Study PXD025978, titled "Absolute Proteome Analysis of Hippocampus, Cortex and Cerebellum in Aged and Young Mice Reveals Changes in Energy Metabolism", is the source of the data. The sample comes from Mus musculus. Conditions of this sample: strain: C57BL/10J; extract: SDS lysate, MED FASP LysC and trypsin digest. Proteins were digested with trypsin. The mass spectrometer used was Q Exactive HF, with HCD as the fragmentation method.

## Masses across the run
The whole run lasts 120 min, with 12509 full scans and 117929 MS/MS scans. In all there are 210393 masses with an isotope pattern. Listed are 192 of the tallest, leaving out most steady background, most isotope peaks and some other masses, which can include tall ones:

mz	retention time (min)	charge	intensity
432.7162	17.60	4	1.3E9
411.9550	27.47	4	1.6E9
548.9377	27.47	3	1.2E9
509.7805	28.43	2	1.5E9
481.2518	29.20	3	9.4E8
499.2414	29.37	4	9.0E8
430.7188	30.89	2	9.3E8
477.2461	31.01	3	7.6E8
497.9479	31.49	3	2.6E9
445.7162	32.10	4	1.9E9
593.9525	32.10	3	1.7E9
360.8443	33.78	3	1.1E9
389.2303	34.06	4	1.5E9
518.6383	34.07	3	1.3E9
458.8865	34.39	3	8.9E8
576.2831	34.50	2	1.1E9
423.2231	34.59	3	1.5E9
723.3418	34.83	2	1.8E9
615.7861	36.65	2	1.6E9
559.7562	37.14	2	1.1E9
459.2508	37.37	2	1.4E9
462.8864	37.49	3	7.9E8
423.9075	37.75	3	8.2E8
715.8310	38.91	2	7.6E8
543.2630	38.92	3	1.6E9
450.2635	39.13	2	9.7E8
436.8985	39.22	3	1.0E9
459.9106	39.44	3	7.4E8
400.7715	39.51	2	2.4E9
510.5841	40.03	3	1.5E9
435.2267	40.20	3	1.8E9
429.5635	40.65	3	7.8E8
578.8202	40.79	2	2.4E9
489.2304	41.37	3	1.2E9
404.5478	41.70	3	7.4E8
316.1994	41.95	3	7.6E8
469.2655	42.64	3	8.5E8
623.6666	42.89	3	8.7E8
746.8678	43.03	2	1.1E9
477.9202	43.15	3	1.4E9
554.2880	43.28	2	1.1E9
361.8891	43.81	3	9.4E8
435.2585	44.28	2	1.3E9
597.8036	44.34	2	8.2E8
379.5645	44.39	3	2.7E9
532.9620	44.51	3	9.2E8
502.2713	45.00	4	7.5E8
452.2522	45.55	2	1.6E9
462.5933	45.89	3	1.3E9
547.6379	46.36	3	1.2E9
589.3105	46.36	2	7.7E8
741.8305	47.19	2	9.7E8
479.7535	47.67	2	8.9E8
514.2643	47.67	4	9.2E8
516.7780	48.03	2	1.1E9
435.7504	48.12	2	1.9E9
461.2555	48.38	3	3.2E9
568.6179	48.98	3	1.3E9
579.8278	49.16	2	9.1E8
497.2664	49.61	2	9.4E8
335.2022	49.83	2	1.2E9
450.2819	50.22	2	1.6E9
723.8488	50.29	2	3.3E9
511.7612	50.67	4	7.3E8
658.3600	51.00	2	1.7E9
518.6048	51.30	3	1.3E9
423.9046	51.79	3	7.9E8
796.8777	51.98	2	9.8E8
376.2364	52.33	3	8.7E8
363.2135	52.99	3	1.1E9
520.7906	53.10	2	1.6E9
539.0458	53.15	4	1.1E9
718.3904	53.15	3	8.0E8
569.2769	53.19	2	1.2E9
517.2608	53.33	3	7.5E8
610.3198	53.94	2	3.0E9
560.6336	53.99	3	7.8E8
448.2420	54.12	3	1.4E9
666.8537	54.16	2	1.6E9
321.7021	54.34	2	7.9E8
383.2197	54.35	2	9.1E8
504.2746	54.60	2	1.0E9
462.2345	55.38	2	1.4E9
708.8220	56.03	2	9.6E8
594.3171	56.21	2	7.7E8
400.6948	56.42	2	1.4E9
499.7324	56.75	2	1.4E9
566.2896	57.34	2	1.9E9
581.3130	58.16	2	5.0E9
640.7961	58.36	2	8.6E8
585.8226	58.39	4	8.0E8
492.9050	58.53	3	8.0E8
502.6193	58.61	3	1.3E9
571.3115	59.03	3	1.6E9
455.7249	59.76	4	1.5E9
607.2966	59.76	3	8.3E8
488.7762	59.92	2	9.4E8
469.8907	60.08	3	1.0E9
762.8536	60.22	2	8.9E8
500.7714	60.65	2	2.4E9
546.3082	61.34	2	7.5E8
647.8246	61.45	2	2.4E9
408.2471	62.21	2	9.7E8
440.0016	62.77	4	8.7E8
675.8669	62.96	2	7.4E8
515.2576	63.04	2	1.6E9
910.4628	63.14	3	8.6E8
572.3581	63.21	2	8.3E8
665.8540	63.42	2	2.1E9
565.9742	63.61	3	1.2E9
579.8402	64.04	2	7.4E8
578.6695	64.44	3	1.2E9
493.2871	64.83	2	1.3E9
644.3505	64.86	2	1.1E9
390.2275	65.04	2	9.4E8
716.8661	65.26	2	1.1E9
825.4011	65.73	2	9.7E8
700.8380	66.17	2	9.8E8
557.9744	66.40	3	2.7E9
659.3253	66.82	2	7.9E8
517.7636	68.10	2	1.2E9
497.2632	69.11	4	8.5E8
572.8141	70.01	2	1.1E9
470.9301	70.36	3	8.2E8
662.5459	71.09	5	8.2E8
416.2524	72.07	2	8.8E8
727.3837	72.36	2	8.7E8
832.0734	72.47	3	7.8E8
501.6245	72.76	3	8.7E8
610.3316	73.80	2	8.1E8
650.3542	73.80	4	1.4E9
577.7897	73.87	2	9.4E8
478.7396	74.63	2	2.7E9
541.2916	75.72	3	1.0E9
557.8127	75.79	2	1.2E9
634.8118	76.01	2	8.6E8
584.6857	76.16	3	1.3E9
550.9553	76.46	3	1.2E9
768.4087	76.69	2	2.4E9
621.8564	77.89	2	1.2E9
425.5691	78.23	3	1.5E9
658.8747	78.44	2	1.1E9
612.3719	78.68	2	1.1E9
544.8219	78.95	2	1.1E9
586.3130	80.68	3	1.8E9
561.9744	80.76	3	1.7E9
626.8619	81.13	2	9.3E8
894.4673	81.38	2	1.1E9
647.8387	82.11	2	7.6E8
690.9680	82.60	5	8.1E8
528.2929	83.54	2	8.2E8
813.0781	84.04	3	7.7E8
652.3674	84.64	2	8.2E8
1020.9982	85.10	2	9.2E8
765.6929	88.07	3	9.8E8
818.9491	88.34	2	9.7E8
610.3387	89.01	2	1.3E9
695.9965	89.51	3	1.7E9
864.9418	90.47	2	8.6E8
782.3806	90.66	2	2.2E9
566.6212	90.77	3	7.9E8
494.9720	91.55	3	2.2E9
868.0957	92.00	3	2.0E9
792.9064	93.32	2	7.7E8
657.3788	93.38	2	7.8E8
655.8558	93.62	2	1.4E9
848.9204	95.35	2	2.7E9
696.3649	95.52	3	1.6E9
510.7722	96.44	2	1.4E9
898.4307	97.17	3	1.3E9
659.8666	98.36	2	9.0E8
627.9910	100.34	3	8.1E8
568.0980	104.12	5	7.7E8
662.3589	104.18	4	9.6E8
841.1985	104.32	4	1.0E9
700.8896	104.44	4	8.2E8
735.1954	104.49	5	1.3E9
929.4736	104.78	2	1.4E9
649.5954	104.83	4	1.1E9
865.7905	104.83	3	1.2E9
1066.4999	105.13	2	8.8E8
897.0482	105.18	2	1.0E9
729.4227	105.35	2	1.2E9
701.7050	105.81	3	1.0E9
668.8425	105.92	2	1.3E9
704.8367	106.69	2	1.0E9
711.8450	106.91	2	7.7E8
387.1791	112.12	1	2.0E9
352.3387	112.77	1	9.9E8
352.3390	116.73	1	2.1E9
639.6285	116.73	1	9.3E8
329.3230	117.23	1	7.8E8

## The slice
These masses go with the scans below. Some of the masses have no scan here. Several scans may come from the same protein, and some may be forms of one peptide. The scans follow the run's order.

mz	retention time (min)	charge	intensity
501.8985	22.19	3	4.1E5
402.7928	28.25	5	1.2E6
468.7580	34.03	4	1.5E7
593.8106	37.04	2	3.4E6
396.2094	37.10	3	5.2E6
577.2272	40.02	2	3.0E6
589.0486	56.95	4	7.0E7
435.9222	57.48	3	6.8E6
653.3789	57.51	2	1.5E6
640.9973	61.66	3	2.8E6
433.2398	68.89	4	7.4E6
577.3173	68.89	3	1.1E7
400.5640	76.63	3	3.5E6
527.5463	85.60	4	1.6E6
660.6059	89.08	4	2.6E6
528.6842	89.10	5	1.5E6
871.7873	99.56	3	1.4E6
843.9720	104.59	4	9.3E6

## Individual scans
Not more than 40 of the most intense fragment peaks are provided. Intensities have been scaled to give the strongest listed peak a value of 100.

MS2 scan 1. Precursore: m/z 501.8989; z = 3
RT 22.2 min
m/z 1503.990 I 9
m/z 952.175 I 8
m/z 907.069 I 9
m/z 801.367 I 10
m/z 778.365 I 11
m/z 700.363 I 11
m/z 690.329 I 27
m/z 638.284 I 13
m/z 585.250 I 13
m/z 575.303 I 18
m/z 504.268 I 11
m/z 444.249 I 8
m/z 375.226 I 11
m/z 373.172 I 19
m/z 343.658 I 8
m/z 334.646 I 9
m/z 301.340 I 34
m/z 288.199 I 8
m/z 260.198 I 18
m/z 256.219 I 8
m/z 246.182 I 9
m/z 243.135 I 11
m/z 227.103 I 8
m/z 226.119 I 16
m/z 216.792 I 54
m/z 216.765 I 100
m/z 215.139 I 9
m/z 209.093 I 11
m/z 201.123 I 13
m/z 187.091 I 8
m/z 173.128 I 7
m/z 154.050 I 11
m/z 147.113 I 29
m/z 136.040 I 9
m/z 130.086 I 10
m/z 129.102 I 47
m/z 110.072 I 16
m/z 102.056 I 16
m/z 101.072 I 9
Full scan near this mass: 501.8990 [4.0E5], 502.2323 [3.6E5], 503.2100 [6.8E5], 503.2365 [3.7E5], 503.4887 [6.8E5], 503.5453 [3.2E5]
Peak assignments:
101.072,imm Q
102.056,imm E
129.102,y1-H2O
130.086,y1-NH3
147.113,y1
187.091,b3²⁺
226.119,b2-H2O
227.103,b2-NH3
246.182,y2
334.646,b6-H2O²⁺
343.658,b6²⁺
373.172,b3
375.226,y3
504.268,y4
575.303,y5
585.250,b5
690.329,y6
801.367,y7-NH3
Top candidate: DKEPDTQDAEEVK
Estimated probability: 99%
Next best: nothing close

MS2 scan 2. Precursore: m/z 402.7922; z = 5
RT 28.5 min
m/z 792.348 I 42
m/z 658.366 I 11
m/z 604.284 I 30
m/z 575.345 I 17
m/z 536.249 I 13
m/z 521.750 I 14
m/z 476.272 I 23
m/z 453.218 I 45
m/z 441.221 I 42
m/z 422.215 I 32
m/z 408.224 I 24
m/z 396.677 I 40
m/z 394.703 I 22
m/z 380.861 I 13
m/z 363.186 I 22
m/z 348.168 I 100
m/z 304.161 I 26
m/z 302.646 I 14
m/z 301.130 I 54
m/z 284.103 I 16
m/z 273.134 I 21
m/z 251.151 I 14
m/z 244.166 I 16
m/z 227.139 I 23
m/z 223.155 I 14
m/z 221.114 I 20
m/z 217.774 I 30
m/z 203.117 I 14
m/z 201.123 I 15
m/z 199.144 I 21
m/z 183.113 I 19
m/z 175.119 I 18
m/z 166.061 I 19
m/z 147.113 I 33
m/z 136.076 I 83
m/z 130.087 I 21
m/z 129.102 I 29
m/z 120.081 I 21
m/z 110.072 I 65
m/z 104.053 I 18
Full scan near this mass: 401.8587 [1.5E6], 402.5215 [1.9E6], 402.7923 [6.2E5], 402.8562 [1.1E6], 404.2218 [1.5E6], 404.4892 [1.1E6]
Peak assignments: no assignments
Top candidate: no reliable match

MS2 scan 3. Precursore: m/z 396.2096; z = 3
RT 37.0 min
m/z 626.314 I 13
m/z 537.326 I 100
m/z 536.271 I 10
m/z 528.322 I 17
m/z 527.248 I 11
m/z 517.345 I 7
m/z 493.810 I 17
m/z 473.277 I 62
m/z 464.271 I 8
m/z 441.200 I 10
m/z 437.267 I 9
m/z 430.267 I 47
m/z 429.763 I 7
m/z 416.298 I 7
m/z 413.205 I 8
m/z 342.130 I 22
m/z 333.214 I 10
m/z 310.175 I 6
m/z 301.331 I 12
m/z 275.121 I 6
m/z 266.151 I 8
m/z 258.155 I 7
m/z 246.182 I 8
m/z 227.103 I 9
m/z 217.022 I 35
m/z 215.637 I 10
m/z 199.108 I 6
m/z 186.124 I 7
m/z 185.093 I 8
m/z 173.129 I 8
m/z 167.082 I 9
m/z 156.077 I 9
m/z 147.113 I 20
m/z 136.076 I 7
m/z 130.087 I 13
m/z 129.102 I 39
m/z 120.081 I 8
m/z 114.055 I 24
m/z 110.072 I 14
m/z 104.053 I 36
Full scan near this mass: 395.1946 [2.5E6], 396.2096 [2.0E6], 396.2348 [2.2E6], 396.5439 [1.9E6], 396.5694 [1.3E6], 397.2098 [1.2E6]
Peak assignments:
104.053,imm M
129.102,y1-H2O
130.087,y1-NH3
147.113,y1
186.124,b2
215.637,y4²⁺
246.182,y2
266.151,b3-NH3
333.214,y3
342.130,PED internal
430.267,y4
441.200,PEDV internal
527.248,b5
626.314,b6
Top candidate: GKPEDVMPSVK
Estimated probability: 99%
Next best: nothing close

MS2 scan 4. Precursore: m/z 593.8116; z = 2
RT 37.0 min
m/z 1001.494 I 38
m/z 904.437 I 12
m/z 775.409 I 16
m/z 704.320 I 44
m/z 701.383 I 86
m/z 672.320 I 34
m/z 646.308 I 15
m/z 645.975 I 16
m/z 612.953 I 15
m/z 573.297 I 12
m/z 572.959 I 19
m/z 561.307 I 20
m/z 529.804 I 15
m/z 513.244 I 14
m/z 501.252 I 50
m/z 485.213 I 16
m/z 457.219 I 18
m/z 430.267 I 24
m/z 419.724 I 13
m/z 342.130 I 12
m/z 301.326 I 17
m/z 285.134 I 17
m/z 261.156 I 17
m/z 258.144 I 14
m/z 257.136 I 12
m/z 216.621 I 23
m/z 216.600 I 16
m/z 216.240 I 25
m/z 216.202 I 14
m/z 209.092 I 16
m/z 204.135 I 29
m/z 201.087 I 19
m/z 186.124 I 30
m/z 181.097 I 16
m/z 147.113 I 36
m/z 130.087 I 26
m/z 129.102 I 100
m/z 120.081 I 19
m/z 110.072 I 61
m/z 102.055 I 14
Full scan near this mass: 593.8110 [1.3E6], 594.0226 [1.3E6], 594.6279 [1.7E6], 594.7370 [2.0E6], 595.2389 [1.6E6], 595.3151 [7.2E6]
Same neutral mass as scan 3, in a different charge state and at about the same time. Recurring here: that scan's b2, y1 and y4.
Peak assignments:
102.055,imm E
129.102,y1-H2O
130.087,y1-NH3
147.113,y1
186.124,b2
342.130,PED internal
430.267,y4
501.252,y9²⁺
561.307,y5
775.409,y7
904.437,y8
1001.494,y9
Top candidate: GKPEDVMPSVK
Estimated probability: 99%
Next best: nothing close

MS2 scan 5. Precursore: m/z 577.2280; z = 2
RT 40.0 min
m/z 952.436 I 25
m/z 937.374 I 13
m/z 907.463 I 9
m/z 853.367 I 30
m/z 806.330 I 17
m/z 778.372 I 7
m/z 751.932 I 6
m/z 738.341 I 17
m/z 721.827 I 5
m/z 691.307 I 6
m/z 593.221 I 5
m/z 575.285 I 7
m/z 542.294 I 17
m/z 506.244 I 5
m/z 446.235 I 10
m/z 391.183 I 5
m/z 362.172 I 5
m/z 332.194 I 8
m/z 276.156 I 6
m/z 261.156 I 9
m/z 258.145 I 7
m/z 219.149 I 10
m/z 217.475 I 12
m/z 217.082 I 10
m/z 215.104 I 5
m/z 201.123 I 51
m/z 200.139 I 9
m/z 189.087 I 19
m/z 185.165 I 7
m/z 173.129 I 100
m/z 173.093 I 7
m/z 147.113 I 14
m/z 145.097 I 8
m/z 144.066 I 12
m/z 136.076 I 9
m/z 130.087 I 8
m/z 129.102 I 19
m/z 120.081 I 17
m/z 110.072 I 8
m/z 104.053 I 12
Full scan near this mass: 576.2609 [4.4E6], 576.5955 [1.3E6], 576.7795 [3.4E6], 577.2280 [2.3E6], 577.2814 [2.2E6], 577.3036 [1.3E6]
Peak assignments:
104.053,imm M
129.102,y1-H2O
130.087,y1-NH3
147.113,y1
189.087,a2
217.082,b2
258.145,y2-H2O
276.156,y2
391.183,y3
691.307,y5
806.330,y6
937.374,y7
Top candidate: DTMDNWDEK
Estimated probability: 99%
Next best: nothing close

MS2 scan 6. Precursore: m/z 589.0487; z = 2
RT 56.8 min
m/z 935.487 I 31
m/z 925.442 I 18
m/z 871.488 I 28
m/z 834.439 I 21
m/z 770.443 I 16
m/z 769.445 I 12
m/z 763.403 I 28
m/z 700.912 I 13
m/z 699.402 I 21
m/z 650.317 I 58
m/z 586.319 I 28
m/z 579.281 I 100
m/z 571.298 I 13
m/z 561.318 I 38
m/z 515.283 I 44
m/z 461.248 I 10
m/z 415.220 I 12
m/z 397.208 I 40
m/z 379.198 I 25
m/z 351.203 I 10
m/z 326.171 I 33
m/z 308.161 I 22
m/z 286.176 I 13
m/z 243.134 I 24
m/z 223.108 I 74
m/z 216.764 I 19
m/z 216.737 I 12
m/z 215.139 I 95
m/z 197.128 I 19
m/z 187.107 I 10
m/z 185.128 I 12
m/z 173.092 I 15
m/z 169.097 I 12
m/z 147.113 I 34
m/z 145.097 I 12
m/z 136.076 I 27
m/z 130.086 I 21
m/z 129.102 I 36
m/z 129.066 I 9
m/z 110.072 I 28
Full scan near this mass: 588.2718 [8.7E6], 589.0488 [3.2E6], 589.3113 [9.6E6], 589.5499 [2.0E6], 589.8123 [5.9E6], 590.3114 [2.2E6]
Peak assignments: no assignments
Top candidate: not identified
Some peaks fit a peptide that may have been co-isolated: EITALAPSTM[Oxidation]K (2+, m/z 589.31): y1 147.113, b2 243.134, b4 415.220, y5 579.281, y6 650.317, y7 763.403, y8 834.439, y9 935.487

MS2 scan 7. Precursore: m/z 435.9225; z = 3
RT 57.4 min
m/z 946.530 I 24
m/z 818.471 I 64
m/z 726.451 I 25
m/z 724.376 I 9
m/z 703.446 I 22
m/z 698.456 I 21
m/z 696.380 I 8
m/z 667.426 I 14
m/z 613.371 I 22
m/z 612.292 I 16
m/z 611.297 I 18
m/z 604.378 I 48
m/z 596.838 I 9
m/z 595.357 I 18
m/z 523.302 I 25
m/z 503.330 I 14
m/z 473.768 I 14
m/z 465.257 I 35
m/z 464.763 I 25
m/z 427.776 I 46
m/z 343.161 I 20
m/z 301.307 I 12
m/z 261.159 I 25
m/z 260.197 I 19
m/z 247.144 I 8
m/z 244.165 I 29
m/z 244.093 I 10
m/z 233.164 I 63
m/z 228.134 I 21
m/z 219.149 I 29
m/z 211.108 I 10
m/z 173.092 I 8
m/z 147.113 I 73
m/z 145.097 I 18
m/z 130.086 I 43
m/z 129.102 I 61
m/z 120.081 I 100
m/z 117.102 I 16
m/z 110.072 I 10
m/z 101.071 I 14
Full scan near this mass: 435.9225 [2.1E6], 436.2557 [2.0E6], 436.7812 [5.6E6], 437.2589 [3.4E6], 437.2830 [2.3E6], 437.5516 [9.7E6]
Peak assignments:
101.071,imm Q
120.081,imm F
129.102,y1-H2O
130.086,y1-NH3
147.113,y1
219.149,FV-CO internal
228.134,VQ internal
233.164,a2
244.093,QD internal
247.144,FV internal
261.159,b2
343.161,VQD internal
464.763,y8-H2O²⁺
465.257,y8-NH3²⁺
473.768,y8²⁺
503.330,y4
523.302,y9²⁺
596.838,y10²⁺
604.378,y5
703.446,y6
818.471,y7
946.530,y8
Top candidate: LFVQDVTTRVK
Estimated probability: 99%
Next best: nothing close

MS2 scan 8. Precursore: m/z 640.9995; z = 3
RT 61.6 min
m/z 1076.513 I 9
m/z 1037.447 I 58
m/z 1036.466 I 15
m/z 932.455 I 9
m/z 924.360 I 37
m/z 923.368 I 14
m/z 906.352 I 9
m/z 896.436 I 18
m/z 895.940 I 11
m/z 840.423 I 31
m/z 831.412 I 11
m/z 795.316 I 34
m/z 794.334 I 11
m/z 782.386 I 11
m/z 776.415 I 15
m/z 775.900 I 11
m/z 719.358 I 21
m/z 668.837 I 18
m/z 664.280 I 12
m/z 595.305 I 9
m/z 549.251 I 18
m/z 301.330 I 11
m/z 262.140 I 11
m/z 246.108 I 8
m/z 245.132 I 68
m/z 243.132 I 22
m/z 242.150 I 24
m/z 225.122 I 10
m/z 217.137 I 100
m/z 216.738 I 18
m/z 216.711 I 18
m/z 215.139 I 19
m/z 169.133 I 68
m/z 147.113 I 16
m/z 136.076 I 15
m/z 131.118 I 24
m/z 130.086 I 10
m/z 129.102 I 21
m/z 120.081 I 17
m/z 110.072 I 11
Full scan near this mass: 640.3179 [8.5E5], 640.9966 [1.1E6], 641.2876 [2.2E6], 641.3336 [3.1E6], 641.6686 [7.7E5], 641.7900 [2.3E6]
Peak assignments:
110.072,imm H
120.081,imm F
129.102,y1-H2O
130.086,y1-NH3
136.076,imm Y
147.113,y1
225.122,b2-NH3
242.150,b2
595.305,y9²⁺
668.837,y10²⁺
719.358,y11²⁺
775.900,y12²⁺
831.412,y13-H2O²⁺
840.423,y13²⁺
895.940,y14-NH3²⁺
896.436,y14-NH3²⁺ isotope
1076.513,y8
Top candidate: LQELTFLYERHEQSK
Estimated probability: 99%
Next best: nothing close

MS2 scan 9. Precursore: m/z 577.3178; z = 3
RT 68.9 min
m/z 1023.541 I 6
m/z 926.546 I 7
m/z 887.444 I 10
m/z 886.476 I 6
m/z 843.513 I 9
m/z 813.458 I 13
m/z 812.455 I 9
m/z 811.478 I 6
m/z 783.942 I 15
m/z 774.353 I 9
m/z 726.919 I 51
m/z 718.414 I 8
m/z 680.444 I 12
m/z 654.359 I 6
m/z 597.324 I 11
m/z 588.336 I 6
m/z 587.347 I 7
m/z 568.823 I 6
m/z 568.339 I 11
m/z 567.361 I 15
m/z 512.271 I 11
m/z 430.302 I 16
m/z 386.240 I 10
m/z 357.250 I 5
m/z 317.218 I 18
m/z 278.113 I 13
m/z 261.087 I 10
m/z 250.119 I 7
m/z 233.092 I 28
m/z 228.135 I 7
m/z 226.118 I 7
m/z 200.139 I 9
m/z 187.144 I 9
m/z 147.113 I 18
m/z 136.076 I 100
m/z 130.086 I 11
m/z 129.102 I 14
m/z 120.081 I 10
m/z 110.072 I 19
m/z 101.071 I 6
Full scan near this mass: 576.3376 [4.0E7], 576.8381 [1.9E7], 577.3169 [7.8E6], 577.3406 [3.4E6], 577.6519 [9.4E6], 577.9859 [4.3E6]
Peak assignments:
101.071,imm Q
110.072,imm H
129.102,y1-H2O
130.086,y1-NH3
136.076,imm Y
147.113,y1
250.119,a2
261.087,b2-NH3
278.113,b2
317.218,y3
430.302,y4
567.361,y5
680.444,y6
726.919,y12²⁺
774.353,b6
783.942,y13²⁺
843.513,y7
887.444,b7
Top candidate: YNPRDQLYLHIGLK
Estimated probability: 99%
Next best: nothing close

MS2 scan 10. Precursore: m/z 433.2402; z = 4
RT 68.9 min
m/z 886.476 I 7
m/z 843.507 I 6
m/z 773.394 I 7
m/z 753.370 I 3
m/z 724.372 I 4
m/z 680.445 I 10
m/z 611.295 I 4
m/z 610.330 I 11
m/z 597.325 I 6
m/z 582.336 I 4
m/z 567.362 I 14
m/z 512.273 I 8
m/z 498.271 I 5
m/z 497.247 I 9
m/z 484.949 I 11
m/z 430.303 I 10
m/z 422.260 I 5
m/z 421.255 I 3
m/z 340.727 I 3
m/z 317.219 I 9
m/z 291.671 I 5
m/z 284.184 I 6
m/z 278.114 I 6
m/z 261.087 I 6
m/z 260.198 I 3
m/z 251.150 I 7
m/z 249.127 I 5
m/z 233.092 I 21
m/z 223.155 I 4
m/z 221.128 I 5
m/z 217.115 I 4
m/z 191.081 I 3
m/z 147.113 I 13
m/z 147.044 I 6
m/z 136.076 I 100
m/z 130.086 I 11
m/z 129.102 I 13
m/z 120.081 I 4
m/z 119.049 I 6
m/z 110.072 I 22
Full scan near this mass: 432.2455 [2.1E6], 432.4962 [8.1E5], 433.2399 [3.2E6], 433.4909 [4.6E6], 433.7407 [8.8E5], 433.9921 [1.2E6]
Same neutral mass as scan 9, in a different charge state and at about the same time. Recurring here: that scan's b2, y1, y3, y4, y5, y6 and y7.
Peak assignments:
110.072,imm H
129.102,y1-H2O
130.086,y1-NH3
136.076,imm Y
147.113,y1
223.155,LH-CO internal
251.150,LH internal
260.198,y2
261.087,b2-NH3
278.114,b2
284.184,y5²⁺
317.219,y3
340.727,y6²⁺
421.255,LHIG internal
422.260,y7²⁺
430.303,y4
484.949,y12³⁺
497.247,PRDQ internal
567.362,y5
610.330,PRDQL internal
680.445,y6
773.394,PRDQLY internal
843.507,y7
Top candidate: YNPRDQLYLHIGLK
Estimated probability: 99%
Next best: nothing close

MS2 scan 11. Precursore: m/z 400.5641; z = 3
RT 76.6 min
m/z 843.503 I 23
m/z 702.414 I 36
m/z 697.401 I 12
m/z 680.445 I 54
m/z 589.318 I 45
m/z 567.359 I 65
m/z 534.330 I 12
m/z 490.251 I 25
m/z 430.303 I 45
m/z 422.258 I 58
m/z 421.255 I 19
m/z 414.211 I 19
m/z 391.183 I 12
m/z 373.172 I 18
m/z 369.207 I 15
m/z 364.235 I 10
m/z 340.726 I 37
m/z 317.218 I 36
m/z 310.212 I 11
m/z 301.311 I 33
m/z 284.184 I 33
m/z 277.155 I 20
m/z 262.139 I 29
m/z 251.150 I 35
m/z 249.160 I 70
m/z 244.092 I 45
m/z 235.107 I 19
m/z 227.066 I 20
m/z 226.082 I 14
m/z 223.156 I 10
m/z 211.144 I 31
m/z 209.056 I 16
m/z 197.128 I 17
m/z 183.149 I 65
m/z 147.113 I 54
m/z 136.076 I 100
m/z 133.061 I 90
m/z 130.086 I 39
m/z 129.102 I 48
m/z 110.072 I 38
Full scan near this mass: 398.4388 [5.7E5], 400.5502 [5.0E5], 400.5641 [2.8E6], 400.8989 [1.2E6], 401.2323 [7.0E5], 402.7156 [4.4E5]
Against scan 9, this peptide measures about 530.26 Da lighter. Recurring here: that scan's y1, y3, y4, y5, y6 and y7. Moved by the same mass: scan 9's b6 to 244.092 (b2 here).
Peak assignments:
110.072,imm H
129.102,y1-H2O
130.086,y1-NH3
136.076,imm Y
147.113,y1
223.156,LH-CO internal
226.082,b2-H2O
227.066,b2-NH3
244.092,b2
249.160,LY-CO internal
251.150,LH internal
277.155,LY internal
284.184,y5²⁺
317.218,y3
340.726,y6²⁺
364.235,LHI internal
414.211,YLH internal
421.255,LHIG internal
422.258,y7²⁺
430.303,y4
567.359,y5
680.445,y6
843.503,y7
Top candidate: DQLYLHIGLK
Estimated probability: 99%
Next best: nothing close

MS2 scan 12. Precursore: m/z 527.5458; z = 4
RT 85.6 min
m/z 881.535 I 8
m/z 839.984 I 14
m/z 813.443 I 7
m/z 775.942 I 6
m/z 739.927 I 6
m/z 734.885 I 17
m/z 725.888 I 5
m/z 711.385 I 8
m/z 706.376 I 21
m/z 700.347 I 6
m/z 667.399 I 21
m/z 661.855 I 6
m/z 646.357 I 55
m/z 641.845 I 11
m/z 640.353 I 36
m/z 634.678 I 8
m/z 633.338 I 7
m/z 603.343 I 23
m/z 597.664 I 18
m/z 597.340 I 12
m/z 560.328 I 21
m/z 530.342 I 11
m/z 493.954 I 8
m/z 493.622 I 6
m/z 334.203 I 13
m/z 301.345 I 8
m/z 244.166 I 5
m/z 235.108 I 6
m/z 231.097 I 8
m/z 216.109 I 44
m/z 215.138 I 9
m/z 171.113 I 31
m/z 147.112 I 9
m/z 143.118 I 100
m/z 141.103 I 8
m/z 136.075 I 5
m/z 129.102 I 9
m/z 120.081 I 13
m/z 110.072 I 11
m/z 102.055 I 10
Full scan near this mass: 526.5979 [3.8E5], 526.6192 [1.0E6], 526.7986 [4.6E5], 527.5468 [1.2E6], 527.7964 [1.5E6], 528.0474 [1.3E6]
Peak assignments:
102.055,imm E
110.072,imm H
129.102,y1-H2O
143.118,a2
147.112,y1
171.113,b2
215.138,TL internal
231.097,ET internal
334.203,y5²⁺
493.622,y12³⁺
493.954,y12³⁺ isotope
530.342,y4
560.328,y14³⁺
603.343,y15³⁺
646.357,y16³⁺
667.399,y5
700.347,b7
739.927,y12²⁺
839.984,y14²⁺
881.535,y7
Top candidate: GLEETVARELQTLHNLRK
Estimated probability: 99%
Next best: nothing close

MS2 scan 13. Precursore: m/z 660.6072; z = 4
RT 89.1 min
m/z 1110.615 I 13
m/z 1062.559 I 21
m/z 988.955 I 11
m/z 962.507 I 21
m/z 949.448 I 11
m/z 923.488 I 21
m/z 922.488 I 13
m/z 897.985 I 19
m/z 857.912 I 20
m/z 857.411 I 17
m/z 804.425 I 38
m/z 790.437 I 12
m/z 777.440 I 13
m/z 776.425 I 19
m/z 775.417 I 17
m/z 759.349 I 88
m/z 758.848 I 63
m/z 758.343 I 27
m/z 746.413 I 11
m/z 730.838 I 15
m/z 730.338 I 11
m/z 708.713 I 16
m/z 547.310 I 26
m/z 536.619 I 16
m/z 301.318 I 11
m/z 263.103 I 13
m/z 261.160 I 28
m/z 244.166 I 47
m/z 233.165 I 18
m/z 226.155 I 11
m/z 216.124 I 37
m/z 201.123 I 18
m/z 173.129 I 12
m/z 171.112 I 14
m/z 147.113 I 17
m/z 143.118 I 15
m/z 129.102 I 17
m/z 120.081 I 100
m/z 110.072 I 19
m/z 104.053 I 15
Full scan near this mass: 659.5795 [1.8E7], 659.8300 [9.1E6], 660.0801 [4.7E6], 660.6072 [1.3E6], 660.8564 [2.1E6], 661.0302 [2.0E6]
Peak assignments:
104.053,imm M
110.072,imm H
129.102,y1-H2O
143.118,a2
147.113,y1
171.112,b2
244.166,a3
708.713,y18³⁺
746.413,y19³⁺
897.985,y15²⁺
922.488,y8-H2O
923.488,y8-NH3
962.507,y16²⁺
1062.559,y18²⁺
Top candidate: VATMLSLESELQRLQEVSGHQRK
Estimated probability: 90%
Next best: nothing close

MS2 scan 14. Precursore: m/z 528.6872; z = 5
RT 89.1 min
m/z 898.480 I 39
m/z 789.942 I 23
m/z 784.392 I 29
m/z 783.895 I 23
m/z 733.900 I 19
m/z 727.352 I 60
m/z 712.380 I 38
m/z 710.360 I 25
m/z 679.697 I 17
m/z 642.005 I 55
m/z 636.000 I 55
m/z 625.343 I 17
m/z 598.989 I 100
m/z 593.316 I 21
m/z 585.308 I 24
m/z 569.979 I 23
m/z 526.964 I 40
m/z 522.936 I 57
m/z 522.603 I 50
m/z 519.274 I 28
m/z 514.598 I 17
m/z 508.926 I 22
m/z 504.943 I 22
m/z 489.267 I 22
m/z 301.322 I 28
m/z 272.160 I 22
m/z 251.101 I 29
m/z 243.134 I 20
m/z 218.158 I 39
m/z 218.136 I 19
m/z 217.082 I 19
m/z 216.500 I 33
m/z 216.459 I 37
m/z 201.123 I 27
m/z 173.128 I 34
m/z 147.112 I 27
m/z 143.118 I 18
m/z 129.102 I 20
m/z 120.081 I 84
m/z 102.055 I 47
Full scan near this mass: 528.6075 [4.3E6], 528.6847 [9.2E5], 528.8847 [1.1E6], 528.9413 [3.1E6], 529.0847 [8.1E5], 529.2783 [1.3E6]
Peak assignments:
102.055,imm E
129.102,y1-H2O
143.118,a2
147.112,y1
272.160,b3
489.267,y12³⁺
526.964,y13³⁺
569.979,y14³⁺
585.308,b6-H2O
598.989,y15³⁺
642.005,y16³⁺
679.697,y17³⁺
712.380,y6
789.942,y13²⁺
Top candidate: VATMLSLESELQRLQEVSGHQRK
Estimated probability: 90%
Next best: nothing close

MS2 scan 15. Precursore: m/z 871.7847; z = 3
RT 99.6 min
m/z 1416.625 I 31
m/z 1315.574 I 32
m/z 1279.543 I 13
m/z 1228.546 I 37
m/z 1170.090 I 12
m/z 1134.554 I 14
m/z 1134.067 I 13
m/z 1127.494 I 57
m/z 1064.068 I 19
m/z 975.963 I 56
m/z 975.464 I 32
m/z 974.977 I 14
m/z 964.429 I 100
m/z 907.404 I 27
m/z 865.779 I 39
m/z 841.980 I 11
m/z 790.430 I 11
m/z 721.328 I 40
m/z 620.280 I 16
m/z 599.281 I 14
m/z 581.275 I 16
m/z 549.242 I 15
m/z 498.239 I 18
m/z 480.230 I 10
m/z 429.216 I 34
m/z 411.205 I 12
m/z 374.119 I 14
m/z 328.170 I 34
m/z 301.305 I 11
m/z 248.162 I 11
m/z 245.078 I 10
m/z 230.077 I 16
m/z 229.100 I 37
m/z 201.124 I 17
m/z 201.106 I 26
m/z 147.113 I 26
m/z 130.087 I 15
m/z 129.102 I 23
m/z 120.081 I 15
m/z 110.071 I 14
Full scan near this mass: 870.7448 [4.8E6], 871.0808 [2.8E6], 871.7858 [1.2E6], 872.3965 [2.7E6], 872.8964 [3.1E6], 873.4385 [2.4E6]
Peak assignments:
129.102,y1-H2O
130.087,y1-NH3
147.113,y1
245.078,b2
248.162,y2
374.119,b3
790.430,y21³⁺
841.980,y15²⁺
865.779,precursor-H2O³⁺
1064.068,y19²⁺
1134.067,b20²⁺
Top candidate: EDEISLEDLIERERSALGPNVTK
Estimated probability: 90%
Next best: nothing close

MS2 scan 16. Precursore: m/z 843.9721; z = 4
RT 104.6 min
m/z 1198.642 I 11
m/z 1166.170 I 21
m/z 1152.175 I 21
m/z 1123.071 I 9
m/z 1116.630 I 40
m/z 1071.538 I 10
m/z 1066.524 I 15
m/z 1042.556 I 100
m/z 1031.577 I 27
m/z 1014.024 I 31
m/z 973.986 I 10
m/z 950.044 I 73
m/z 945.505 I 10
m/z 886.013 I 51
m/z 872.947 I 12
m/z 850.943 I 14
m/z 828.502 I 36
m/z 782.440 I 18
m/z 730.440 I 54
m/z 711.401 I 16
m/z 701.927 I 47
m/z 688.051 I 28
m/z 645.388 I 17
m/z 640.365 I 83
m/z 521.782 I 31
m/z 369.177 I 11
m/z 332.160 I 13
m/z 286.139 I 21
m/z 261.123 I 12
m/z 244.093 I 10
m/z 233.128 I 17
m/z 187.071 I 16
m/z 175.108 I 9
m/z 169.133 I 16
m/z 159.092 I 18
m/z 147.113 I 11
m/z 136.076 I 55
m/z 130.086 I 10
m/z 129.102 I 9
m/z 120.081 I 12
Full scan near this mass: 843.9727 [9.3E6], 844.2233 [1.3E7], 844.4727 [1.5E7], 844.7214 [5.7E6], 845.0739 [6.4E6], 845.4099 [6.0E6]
Peak assignments:
129.102,y1-H2O
130.086,y1-NH3
136.076,imm Y
147.113,y1
187.071,GE internal
233.128,PY-CO internal
244.093,DQ internal
261.123,PY internal
332.160,PYA internal
369.177,GPVD internal
521.782,y10²⁺
640.365,y6
645.388,b12²⁺
688.051,b19³⁺
701.927,b13²⁺
711.401,y7
730.440,b14²⁺
782.440,y8
828.502,b16²⁺
886.013,b17²⁺
945.505,y9
950.044,b18²⁺
1031.577,b19²⁺
1042.556,y10
1116.630,b21²⁺
1166.170,b22²⁺
1198.642,y12
Top candidate: LRGARVPLPSEILGPVDQYLGVPYAAPPIGEK
Estimated probability: 90%
Next best: nothing close

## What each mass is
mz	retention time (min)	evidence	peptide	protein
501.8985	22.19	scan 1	DKEPDTQDAEEVK	Kif5a
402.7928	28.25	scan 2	no label	-
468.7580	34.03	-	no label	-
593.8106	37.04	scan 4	GKPEDVMPSVK	Ubfd1
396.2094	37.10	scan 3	GKPEDVMPSVK	Ubfd1
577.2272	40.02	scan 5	DTMDNWDEK	Zc3h15
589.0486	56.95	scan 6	no label	-
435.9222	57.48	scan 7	LFVQDVTTRVK	Kif5a
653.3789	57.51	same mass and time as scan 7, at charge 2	LFVQDVTTRVK	Kif5a
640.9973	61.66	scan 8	LQELTFLYERHEQSK	Kif5a
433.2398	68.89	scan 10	YNPRDQLYLHIGLK	Nlgn3
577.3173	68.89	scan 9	YNPRDQLYLHIGLK	Nlgn3
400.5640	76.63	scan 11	DQLYLHIGLK	Nlgn3 (or a close relative)
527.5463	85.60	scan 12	GLEETVARELQTLHNLRK	Kif5a
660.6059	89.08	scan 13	VATMLSLESELQRLQEVSGHQRK	Kif5a
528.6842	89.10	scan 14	VATMLSLESELQRLQEVSGHQRK	Kif5a
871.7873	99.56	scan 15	EDEISLEDLIERERSALGPNVTK	Zc3h15
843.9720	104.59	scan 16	LRGARVPLPSEILGPVDQYLGVPYAAPPIGEK	Nlgn3

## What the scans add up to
- Scans 1, 7, 8, 12, 13 and 14: 5 peptides of Kinesin heavy chain isoform 5A (Kif5a, P33175). These scans cover residues 523-545, 684-696, 763-777 and 782-810 of its 1027 residues.
- Scans 5 and 15: 2 peptides of Zinc finger CCCH domain-containing protein 15 (Zc3h15, Q3TIV5). These scans cover residues 148-156 and 227-249 of its 426 residues.
- Scans 9, 10, 11 and 16: 3 peptides of Neuroligin-3 (Nlgn3, Q8BYM5). These scans cover residues 48-79 and 573-586 of its 825 residues. 1 of the peptides could also come from a close relative.